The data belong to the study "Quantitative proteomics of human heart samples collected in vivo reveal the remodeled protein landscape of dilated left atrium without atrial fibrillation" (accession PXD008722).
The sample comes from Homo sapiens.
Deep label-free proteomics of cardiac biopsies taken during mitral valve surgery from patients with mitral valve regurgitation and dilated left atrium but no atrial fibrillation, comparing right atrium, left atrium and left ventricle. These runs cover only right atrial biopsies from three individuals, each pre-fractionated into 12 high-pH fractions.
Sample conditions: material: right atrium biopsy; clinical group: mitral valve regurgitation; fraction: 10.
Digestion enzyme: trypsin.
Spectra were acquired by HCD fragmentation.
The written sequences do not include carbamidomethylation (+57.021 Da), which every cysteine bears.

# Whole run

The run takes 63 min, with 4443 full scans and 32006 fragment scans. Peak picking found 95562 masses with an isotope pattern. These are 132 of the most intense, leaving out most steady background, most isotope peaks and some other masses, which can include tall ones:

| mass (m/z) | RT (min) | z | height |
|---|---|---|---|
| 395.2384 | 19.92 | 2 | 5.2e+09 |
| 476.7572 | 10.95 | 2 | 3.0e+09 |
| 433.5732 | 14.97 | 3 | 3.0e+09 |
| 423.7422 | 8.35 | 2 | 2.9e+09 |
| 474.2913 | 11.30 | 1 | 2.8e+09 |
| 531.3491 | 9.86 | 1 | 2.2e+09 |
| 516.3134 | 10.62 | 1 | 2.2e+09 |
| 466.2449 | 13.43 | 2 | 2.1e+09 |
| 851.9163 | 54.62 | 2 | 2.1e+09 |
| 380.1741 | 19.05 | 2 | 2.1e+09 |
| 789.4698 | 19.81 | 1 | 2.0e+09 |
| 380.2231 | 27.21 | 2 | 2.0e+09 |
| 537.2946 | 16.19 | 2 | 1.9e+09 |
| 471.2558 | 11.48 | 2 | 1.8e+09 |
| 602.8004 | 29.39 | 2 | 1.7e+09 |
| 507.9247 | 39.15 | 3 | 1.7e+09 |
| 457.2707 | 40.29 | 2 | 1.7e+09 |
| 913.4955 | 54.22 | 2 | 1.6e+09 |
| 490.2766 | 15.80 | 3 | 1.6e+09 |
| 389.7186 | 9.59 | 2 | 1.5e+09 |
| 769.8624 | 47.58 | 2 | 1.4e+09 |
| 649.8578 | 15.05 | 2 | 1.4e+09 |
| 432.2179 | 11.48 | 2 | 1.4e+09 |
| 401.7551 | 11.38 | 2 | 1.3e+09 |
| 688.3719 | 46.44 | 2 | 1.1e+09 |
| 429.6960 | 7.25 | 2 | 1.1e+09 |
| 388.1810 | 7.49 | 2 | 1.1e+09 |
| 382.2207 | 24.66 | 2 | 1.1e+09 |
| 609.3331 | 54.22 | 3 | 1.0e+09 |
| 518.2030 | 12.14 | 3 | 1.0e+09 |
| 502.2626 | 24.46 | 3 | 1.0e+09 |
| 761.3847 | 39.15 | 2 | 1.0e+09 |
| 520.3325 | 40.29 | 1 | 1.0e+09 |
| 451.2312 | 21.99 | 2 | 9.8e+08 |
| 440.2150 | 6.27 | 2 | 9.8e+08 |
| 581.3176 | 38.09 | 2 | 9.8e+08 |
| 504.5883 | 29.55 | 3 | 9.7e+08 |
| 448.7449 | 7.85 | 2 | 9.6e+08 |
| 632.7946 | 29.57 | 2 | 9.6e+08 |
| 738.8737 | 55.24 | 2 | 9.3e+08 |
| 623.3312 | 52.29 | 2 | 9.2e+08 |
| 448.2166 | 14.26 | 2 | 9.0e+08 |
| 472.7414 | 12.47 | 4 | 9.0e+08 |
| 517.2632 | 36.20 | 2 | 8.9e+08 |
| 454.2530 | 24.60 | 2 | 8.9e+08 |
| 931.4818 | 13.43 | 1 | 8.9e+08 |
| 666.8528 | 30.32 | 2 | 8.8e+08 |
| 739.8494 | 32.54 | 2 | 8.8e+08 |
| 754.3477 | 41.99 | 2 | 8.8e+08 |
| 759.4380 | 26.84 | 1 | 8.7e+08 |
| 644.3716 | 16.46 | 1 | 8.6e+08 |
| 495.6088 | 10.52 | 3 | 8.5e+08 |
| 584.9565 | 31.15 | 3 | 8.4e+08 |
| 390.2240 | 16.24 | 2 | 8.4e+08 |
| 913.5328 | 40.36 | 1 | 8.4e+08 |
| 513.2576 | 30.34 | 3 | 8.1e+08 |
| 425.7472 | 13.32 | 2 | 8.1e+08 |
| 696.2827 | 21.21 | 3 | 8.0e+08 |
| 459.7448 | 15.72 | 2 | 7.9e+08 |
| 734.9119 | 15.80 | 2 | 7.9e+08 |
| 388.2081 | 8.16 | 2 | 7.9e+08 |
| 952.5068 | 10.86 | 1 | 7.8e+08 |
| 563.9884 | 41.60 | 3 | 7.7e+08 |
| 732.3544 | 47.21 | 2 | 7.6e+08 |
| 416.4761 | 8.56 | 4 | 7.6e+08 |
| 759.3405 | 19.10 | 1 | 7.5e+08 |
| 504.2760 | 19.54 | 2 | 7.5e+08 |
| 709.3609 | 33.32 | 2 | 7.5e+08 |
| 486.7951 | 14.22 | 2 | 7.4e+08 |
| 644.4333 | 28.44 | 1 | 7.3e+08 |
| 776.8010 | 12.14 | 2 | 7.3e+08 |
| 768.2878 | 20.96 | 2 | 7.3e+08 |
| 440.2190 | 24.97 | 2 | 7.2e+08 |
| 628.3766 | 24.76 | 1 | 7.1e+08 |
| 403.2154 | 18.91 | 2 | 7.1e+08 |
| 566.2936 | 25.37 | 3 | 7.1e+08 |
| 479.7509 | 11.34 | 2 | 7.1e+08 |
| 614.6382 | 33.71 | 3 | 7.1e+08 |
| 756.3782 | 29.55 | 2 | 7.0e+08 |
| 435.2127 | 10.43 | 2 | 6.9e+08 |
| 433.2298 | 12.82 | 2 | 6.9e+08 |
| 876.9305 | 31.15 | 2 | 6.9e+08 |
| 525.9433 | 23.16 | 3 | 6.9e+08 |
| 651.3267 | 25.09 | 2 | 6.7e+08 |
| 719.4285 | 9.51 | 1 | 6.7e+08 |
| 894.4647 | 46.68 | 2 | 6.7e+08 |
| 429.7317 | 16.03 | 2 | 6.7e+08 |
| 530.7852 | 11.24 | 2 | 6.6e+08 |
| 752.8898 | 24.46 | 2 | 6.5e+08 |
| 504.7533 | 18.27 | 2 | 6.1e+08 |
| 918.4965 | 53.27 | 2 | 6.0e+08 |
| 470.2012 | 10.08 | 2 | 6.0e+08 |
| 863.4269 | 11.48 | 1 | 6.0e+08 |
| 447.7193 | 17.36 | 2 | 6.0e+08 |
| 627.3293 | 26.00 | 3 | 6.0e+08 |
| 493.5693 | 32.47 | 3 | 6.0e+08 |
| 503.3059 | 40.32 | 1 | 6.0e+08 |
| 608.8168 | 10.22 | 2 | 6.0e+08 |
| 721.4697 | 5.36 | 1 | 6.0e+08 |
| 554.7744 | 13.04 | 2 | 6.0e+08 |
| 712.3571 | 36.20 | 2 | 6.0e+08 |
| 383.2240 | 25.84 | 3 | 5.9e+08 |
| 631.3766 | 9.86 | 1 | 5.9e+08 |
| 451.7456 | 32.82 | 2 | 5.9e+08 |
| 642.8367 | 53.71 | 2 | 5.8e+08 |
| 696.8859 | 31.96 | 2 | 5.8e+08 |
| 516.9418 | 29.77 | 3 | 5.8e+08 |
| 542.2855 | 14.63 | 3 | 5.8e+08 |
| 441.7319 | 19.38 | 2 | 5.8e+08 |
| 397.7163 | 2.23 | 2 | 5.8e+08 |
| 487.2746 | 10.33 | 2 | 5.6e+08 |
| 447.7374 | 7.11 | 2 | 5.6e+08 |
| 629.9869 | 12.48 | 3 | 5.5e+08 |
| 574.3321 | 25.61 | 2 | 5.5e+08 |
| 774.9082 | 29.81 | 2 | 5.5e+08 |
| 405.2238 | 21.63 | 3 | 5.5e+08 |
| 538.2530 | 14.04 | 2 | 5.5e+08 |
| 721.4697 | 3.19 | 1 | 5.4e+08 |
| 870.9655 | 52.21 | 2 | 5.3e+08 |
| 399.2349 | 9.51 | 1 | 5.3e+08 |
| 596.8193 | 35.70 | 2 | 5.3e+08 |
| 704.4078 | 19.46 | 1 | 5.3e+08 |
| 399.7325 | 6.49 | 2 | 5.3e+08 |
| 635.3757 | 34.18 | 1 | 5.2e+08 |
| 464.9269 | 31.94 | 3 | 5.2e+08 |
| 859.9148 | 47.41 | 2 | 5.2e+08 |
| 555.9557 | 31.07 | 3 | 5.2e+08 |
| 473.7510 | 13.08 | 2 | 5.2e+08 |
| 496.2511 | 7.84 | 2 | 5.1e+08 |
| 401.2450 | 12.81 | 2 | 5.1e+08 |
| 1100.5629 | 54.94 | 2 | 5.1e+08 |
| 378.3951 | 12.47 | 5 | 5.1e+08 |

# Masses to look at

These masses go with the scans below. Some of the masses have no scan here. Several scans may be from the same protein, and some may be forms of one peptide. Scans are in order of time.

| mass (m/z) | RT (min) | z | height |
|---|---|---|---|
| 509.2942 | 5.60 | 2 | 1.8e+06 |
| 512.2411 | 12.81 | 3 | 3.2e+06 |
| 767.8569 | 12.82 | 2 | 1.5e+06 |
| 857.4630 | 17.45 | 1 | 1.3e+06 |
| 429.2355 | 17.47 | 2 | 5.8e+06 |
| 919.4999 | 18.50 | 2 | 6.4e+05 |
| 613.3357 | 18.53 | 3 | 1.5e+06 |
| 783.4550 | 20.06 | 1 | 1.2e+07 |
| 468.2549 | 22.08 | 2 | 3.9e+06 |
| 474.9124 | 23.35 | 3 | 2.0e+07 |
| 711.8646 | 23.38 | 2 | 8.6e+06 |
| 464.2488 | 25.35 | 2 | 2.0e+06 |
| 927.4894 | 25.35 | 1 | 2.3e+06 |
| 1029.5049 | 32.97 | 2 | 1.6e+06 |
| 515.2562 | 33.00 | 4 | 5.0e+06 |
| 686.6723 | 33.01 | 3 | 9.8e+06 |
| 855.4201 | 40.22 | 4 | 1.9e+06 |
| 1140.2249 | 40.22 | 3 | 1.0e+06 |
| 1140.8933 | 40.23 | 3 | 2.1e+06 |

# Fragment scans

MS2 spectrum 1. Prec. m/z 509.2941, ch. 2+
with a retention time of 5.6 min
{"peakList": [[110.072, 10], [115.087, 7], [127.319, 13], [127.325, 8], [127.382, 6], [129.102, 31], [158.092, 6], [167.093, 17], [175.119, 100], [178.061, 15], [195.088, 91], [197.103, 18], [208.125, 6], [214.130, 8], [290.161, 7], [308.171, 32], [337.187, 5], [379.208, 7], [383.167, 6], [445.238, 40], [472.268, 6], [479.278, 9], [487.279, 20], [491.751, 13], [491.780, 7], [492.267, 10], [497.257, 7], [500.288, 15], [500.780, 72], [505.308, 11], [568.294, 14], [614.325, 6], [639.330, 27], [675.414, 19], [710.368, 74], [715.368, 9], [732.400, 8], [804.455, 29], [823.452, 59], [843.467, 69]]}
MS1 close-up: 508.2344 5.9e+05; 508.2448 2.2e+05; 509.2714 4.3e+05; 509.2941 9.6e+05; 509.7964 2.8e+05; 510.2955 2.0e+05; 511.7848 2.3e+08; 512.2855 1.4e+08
Peak identities:
| m/z | ion |
|---|---|
| 158.092 | y1-NH3 |
| 175.119 | y1 |
| 197.103 | b2-NH3 |
| 214.130 | b2 |
| 383.167 | b4-NH3 |
| 472.268 | y8-NH3++ |
| 500.288 | prec-H2O++ |
| 500.780 | prec-NH3++ |
| 505.308 | y4 |
| 614.325 | b6 |
| 675.414 | y6 |
| 715.368 | b7 |
| 804.455 | y7 |
| 843.467 | b8 |
Top candidate: GREGITTKR 99%
From: Titin (TTN, Q8WZ42)

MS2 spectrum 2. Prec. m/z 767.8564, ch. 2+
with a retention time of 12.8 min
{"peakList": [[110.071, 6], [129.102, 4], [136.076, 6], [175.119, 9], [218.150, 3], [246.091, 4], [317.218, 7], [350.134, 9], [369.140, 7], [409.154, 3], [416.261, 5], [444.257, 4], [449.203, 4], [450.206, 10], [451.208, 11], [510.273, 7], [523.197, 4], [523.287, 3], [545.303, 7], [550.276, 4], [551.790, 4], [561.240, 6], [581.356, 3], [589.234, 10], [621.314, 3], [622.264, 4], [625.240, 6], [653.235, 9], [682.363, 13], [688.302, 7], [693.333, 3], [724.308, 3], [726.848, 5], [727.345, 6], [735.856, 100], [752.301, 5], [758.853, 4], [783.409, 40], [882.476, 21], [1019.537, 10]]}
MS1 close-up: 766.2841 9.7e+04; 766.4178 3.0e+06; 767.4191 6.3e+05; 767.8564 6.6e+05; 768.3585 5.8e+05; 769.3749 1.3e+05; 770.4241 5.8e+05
Peak identities:
| m/z | ion |
|---|---|
| 110.071 | immonium H |
| 175.119 | y1 |
| 369.140 | b3 |
| 416.261 | y3 |
| 510.273 | y8++ |
| 545.303 | y4 |
| 589.234 | b5-CH4SO |
| 625.240 | a5 |
| 653.235 | b5 |
| 682.363 | y5 |
| 688.302 | b6-CH4SO |
| 724.308 | a6 |
| 735.856 | prec-CH4SO++ |
| 752.301 | b6 |
| 758.853 | prec-H2O++ |
| 783.409 | y6 |
| 882.476 | y7 |
| 1019.537 | y8 |
Top candidate: [Gln->pyro-Glu]-QEQM[Oxidation]HVTHEQIR 99%
From: Titin (TTN, Q8WZ42)

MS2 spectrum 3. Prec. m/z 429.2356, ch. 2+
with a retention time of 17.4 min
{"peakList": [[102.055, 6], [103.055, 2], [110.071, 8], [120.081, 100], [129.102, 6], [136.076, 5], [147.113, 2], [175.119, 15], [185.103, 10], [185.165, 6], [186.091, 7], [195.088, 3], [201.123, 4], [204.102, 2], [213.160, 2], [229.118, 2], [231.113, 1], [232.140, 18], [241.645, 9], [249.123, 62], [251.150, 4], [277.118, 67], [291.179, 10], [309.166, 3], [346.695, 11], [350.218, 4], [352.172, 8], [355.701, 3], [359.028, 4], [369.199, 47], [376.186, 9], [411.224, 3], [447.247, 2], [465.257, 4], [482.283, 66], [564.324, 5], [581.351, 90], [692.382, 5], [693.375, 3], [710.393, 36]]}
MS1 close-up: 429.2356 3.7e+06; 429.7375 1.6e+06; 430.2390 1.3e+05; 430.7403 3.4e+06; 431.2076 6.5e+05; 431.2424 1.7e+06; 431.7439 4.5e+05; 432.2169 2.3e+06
Peak identities:
| m/z | ion |
|---|---|
| 102.055 | immonium E |
| 110.071 | immonium H |
| 120.081 | immonium F |
| 175.119 | y1 |
| 185.165 | internal VL-CO |
| 195.088 | internal HG |
| 201.123 | internal EV-CO |
| 213.160 | internal VL |
| 229.118 | internal EV |
| 232.140 | y2 |
| 241.645 | y4++ |
| 249.123 | a2 |
| 251.150 | internal LH |
| 277.118 | b2 |
| 291.179 | y5++ |
| 346.695 | y6-H2O++ |
| 350.218 | internal VLH |
| 352.172 | y3-NH3 |
| 355.701 | y6++ |
| 369.199 | y3 |
| 376.186 | b3 |
| 465.257 | y4-NH3 |
| 482.283 | y4 |
| 564.324 | y5-NH3 |
| 581.351 | y5 |
| 692.382 | y6-H2O |
| 710.393 | y6 |
Top candidate: FEVLHGR 99%
From: Titin (TTN, Q8WZ42)

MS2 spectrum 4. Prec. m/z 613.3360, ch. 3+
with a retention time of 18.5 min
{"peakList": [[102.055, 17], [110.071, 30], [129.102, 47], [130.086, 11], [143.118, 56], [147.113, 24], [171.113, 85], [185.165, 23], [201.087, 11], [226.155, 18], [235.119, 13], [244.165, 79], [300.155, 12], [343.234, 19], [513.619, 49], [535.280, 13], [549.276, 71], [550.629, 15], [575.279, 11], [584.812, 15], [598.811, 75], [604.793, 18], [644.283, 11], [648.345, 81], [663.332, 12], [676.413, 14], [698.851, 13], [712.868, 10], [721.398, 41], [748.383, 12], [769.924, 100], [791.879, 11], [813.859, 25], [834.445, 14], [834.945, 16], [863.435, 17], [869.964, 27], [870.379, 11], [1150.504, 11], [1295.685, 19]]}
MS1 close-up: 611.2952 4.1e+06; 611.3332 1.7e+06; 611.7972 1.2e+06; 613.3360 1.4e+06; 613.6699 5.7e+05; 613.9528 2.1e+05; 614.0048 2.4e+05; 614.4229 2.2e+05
Peak identities:
| m/z | ion |
|---|---|
| 102.055 | immonium E |
| 110.071 | immonium H |
| 129.102 | y1-H2O |
| 130.086 | y1-NH3 |
| 143.118 | a2 |
| 147.113 | y1 |
| 171.113 | b2 |
| 201.087 | internal AE |
| 226.155 | y2-H2O |
| 235.119 | internal PH |
| 244.165 | y2 |
| 300.155 | b3 |
| 343.234 | y3 |
| 513.619 | y14+++ |
| 676.413 | y6 |
| 698.851 | b13++ |
| 721.398 | y13++ |
| 748.383 | b14++ |
| 769.924 | y14++ |
| 834.445 | y15++ |
| 834.945 | y15++ iso1 |
| 869.964 | y16++ |
Top candidate: VAEPPQRPASEPHVVPK 99%
From: Titin (TTN, Q8WZ42)

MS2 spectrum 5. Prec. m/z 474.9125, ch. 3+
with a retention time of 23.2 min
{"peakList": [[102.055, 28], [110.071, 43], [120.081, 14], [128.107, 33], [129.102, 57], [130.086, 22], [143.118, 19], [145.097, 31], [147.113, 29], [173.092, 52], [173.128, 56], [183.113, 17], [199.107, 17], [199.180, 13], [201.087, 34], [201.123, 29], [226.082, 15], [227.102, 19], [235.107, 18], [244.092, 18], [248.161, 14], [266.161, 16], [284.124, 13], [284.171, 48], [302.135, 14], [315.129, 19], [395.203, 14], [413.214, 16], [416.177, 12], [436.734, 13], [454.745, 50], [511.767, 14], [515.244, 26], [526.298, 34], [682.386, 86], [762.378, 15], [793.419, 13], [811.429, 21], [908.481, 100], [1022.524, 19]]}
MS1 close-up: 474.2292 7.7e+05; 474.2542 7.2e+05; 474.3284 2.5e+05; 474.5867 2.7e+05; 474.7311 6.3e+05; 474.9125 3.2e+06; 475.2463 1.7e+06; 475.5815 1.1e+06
Peak identities:
| m/z | ion |
|---|---|
| 102.055 | immonium E |
| 110.071 | immonium H |
| 129.102 | y1-H2O |
| 130.086 | y1-NH3 |
| 145.097 | internal TA-CO |
| 147.113 | y1 |
| 173.092 | internal TA |
| 173.128 | a2 |
| 183.113 | b2-H2O |
| 199.107 | internal PE-CO |
| 201.087 | internal AE |
| 201.123 | b2 |
| 226.082 | internal EN-H2O |
| 227.102 | internal PE |
| 244.092 | internal EN |
| 266.161 | y2-H2O |
| 284.124 | internal PEG |
| 284.171 | y2 |
| 302.135 | internal TAE |
| 315.129 | internal AEN |
| 395.203 | y3-H2O |
| 413.214 | y3 |
| 416.177 | internal TAEN |
| 454.745 | y8++ |
| 511.767 | y9++ |
| 515.244 | b5 |
| 526.298 | y4 |
| 682.386 | y6 |
| 793.419 | y7-H2O |
| 811.429 | y7 |
| 908.481 | y8 |
| 1022.524 | y9 |
Top candidate: VTAENPEGVIEHK 99%
From: Titin (TTN, Q8WZ42)

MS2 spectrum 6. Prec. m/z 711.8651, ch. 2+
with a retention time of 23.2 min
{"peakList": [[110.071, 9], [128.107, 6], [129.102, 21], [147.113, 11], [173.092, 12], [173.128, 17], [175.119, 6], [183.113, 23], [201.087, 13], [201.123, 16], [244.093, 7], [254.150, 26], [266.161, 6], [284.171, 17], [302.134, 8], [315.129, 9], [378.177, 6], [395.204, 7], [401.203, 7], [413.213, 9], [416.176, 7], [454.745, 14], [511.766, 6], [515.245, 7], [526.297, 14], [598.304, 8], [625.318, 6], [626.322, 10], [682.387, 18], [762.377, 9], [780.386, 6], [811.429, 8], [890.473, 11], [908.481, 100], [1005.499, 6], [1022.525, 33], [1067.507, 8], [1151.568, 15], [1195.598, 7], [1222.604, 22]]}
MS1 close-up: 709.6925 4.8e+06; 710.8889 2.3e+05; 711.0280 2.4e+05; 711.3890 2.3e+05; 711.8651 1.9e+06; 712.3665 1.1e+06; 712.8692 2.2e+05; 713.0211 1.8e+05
The same neutral mass as scan 5, in a different charge state and at about the same time. The peaks in common include that scan's y3, y4, y6, y7, y8, y8++, y9 and y9++.
Peak identities:
| m/z | ion |
|---|---|
| 110.071 | immonium H |
| 129.102 | y1-H2O |
| 147.113 | y1 |
| 173.092 | internal TA |
| 173.128 | a2 |
| 183.113 | b2-H2O |
| 201.087 | internal AE |
| 201.123 | b2 |
| 244.093 | internal EN |
| 254.150 | b3-H2O |
| 266.161 | y2-H2O |
| 284.171 | y2 |
| 302.134 | internal TAE |
| 315.129 | internal AEN |
| 395.204 | y3-H2O |
| 401.203 | b4 |
| 413.213 | y3 |
| 416.176 | internal TAEN |
| 454.745 | y8++ |
| 511.766 | y9++ |
| 515.245 | b5 |
| 526.297 | y4 |
| 625.318 | internal PEGVIE |
| 682.387 | y6 |
| 811.429 | y7 |
| 890.473 | y8-H2O |
| 908.481 | y8 |
| 1005.499 | y9-NH3 |
| 1022.525 | y9 |
| 1151.568 | y10 |
| 1222.604 | y11 |
Top candidate: VTAENPEGVIEHK 99%
From: Titin (TTN, Q8WZ42)

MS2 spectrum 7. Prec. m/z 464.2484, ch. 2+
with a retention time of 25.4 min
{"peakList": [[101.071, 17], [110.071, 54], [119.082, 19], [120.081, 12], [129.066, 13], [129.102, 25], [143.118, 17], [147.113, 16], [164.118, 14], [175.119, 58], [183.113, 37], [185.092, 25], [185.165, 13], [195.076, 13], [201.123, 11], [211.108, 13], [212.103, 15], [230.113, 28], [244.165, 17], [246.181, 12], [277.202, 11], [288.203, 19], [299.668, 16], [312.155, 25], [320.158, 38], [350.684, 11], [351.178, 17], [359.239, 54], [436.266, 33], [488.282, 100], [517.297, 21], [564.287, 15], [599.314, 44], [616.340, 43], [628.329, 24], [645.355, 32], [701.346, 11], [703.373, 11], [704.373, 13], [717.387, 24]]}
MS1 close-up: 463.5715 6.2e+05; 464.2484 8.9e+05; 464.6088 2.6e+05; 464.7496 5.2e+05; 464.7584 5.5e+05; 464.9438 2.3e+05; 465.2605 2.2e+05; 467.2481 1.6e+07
Peak identities:
| m/z | ion |
|---|---|
| 101.071 | immonium Q |
| 175.119 | y1 |
| 183.113 | a2 |
| 201.123 | internal VT |
| 211.108 | b2 |
| 212.103 | internal TQ-H2O |
| 230.113 | internal TQ |
| 288.203 | y2 |
| 299.668 | y5-H2O++ |
| 312.155 | b3 |
| 350.684 | y6-NH3++ |
| 359.239 | y3 |
| 488.282 | y4 |
| 599.314 | y5-NH3 |
| 616.340 | y5 |
| 717.387 | y6 |
Top candidate: [Gln->pyro-Glu]-QVTQEAIR 99%
From: Titin (TTN, Q8WZ42)

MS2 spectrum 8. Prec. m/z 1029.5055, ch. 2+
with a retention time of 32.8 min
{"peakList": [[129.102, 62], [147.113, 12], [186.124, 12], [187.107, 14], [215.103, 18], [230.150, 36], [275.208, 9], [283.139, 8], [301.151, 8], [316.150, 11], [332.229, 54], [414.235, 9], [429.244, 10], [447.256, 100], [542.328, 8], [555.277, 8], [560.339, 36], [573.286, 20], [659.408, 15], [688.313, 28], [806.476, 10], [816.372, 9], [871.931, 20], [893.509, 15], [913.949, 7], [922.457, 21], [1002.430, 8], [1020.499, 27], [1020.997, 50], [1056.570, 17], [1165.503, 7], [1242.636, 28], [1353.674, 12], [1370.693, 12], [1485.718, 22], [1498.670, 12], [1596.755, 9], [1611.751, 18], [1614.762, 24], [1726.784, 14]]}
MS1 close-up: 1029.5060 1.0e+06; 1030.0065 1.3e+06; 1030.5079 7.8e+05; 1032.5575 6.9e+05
Peak identities:
| m/z | ion |
|---|---|
| 129.102 | y1-H2O |
| 147.113 | y1 |
| 186.124 | internal GK |
| 187.107 | a2 |
| 215.103 | b2 |
| 230.150 | internal TK |
| 275.208 | y2 |
| 301.151 | internal DGK |
| 316.150 | b3 |
| 332.229 | y3 |
| 414.235 | internal IDGK |
| 429.244 | y4-H2O |
| 447.256 | y4 |
| 542.328 | y5-H2O |
| 555.277 | b5-H2O |
| 560.339 | y5 |
| 573.286 | b5 |
| 659.408 | y6 |
| 688.313 | b6 |
| 806.476 | y7 |
| 816.372 | b7 |
| 871.931 | y15++ |
| 893.509 | y8 |
| 913.949 | y16-NH3++ |
| 922.457 | y16++ |
| 1002.430 | b9 |
| 1020.499 | prec-H2O++ |
| 1020.997 | prec-NH3++ |
| 1056.570 | y9 |
| 1165.503 | b10 |
| 1242.636 | y11 |
| 1353.674 | y12-NH3 |
| 1370.693 | y12 |
| 1485.718 | y13 |
| 1498.670 | b13 |
| 1596.755 | y14-H2O |
| 1611.751 | b14 |
| 1614.762 | y14 |
| 1726.784 | b15 |
Top candidate: DVTKEDQGEYSFVIDGKK 99%
From: Titin (TTN, Q8WZ42)

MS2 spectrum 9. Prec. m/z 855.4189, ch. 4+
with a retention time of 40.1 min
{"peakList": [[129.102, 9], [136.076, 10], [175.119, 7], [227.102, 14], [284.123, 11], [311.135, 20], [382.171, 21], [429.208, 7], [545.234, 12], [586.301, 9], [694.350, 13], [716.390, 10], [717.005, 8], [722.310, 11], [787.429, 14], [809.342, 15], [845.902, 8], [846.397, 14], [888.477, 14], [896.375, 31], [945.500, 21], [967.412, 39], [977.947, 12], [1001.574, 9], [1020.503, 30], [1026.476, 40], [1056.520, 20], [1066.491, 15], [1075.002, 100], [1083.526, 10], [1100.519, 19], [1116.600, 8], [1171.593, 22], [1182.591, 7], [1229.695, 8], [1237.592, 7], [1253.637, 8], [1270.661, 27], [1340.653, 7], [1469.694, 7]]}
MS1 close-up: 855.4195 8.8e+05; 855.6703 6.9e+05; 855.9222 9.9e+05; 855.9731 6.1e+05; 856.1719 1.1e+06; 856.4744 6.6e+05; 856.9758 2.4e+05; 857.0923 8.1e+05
Peak identities:
| m/z | ion |
|---|---|
| 136.076 | immonium Y |
| 175.119 | y1 |
| 227.102 | internal PE |
| 284.123 | internal GPE |
| 586.301 | b12++ |
| 716.390 | b7 |
| 717.005 | y19+++ |
| 722.310 | y6 |
| 787.429 | b8 |
| 809.342 | y7 |
| 888.477 | b9 |
| 896.375 | y8 |
| 945.500 | b10 |
| 967.412 | y9 |
| 977.947 | y17++ |
| 1026.476 | y18++ |
| 1066.491 | y10 |
| 1075.002 | y19++ |
| 1171.593 | b12 |
| 1237.592 | y22++ |
| 1253.637 | b13-NH3 |
| 1270.661 | b13 |
| 1340.653 | b26-NH3++ |
Top candidate: KTQASTVATGPEVPPPWKQEGYVASSSEAEMR 90%
From: Titin (TTN, Q8WZ42)

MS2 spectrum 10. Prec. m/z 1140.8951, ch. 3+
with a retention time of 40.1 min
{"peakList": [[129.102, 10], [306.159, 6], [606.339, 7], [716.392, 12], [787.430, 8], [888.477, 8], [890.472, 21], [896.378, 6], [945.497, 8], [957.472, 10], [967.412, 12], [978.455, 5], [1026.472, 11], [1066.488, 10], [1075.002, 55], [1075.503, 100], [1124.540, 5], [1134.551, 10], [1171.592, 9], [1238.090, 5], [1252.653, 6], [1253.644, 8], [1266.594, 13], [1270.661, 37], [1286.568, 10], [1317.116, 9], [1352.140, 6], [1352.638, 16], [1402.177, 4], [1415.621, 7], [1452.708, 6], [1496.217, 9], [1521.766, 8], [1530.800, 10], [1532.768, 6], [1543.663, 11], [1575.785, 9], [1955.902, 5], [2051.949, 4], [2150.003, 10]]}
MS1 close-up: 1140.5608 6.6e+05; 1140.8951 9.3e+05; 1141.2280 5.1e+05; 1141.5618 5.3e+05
Peak identities:
| m/z | ion |
|---|---|
| 306.159 | y2 |
| 606.339 | internal PPPWK |
| 716.392 | b7 |
| 787.430 | b8 |
| 888.477 | b9 |
| 896.378 | y8 |
| 945.497 | b10 |
| 967.412 | y9 |
| 1026.472 | y18++ |
| 1066.488 | y10 |
| 1075.002 | y19++ |
| 1075.503 | y19++ iso1 |
| 1124.540 | y20++ |
| 1134.551 | prec-NH3+++ |
| 1171.592 | b12 |
| 1252.653 | b13-H2O |
| 1253.644 | b13-NH3 |
| 1270.661 | b13 |
| 1286.568 | y12 |
| 1352.140 | y25++ |
| 1352.638 | y25++ iso1 |
| 1415.621 | y13 |
| 1543.663 | y14 |
| 2051.949 | y18 |
Top candidate: KTQASTVATGPEVPPPWKQEGYVASSSEAEMR via the M+2 peak 90%
From: Titin (TTN, Q8WZ42)

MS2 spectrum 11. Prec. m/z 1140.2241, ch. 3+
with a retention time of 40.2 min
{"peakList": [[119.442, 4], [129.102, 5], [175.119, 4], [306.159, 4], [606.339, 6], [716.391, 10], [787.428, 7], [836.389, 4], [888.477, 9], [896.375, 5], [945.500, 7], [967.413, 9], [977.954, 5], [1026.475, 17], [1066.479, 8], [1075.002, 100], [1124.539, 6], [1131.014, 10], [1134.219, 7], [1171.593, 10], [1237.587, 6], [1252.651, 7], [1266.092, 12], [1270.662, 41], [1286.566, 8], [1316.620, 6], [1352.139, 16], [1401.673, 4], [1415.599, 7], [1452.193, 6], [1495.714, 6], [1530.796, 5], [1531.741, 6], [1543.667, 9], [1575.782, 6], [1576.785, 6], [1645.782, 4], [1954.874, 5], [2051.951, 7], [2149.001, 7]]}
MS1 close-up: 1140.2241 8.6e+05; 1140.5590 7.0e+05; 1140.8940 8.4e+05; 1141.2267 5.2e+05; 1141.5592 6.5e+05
The same neutral mass as scan 9, in a different charge state and at about the same time. The peaks in common include that scan's y1, y8, y9, y10, y17++, y18++, y19++ and y22++.
Peak identities:
| m/z | ion |
|---|---|
| 175.119 | y1 |
| 306.159 | y2 |
| 606.339 | internal PPPWK |
| 716.391 | b7 |
| 787.428 | b8 |
| 836.389 | y15++ |
| 888.477 | b9 |
| 896.375 | y8 |
| 945.500 | b10 |
| 967.413 | y9 |
| 977.954 | y17++ |
| 1026.475 | y18++ |
| 1066.479 | y10 |
| 1075.002 | y19++ |
| 1124.539 | y20++ |
| 1134.219 | prec-H2O+++ |
| 1171.593 | b12 |
| 1237.587 | y22++ |
| 1252.651 | b13-H2O |
| 1266.092 | y23++ |
| 1270.662 | b13 |
| 1286.566 | y12 |
| 1316.620 | y24++ |
| 1352.139 | y25++ |
| 1401.673 | y26++ |
| 1415.599 | y13 |
| 1452.193 | y27++ |
| 1495.714 | y28++ |
| 1543.667 | y14 |
| 1645.782 | y31++ |
| 2051.951 | y18 |
| 2149.001 | y19 |
Top candidate: KTQASTVATGPEVPPPWKQEGYVASSSEAEMR 99%
From: Titin (TTN, Q8WZ42)

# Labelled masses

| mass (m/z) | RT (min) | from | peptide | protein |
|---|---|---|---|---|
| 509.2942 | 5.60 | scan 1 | GREGITTKR | TTN |
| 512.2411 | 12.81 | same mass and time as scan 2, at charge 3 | [Gln->pyro-Glu]-QEQM[Oxidation]HVTHEQIR | TTN |
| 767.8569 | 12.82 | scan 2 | [Gln->pyro-Glu]-QEQM[Oxidation]HVTHEQIR | TTN |
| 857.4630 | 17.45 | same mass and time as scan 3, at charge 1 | FEVLHGR | TTN |
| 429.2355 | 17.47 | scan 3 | FEVLHGR | TTN |
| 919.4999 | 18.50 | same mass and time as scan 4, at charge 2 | VAEPPQRPASEPHVVPK | TTN |
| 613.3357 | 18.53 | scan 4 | VAEPPQRPASEPHVVPK | TTN |
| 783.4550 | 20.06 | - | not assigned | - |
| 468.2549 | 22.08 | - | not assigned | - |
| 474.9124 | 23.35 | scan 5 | VTAENPEGVIEHK | TTN |
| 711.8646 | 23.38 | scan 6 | VTAENPEGVIEHK | TTN |
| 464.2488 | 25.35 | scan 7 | [Gln->pyro-Glu]-QVTQEAIR | TTN |
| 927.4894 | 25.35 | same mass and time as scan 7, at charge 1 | [Gln->pyro-Glu]-QVTQEAIR | TTN |
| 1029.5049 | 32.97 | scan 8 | DVTKEDQGEYSFVIDGKK | TTN |
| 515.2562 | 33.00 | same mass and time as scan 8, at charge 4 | DVTKEDQGEYSFVIDGKK | TTN |
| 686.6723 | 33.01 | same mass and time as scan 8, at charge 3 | DVTKEDQGEYSFVIDGKK | TTN |
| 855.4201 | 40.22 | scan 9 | KTQASTVATGPEVPPPWKQEGYVASSSEAEMR | TTN |
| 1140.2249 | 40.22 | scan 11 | KTQASTVATGPEVPPPWKQEGYVASSSEAEMR | TTN |
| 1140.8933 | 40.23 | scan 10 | KTQASTVATGPEVPPPWKQEGYVASSSEAEMR via the M+2 peak | TTN |

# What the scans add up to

- Scans 1, 2, 3, 4, 5, 6, 7, 8, 9, 10 and 11: 8 peptides of Titin (TTN, Q8WZ42). These scans cover residues 329-360, 503-514, 549-556, 629-637, 746-762, 916-922, 1912-1924 and 2327-2344 of its 34350 residues.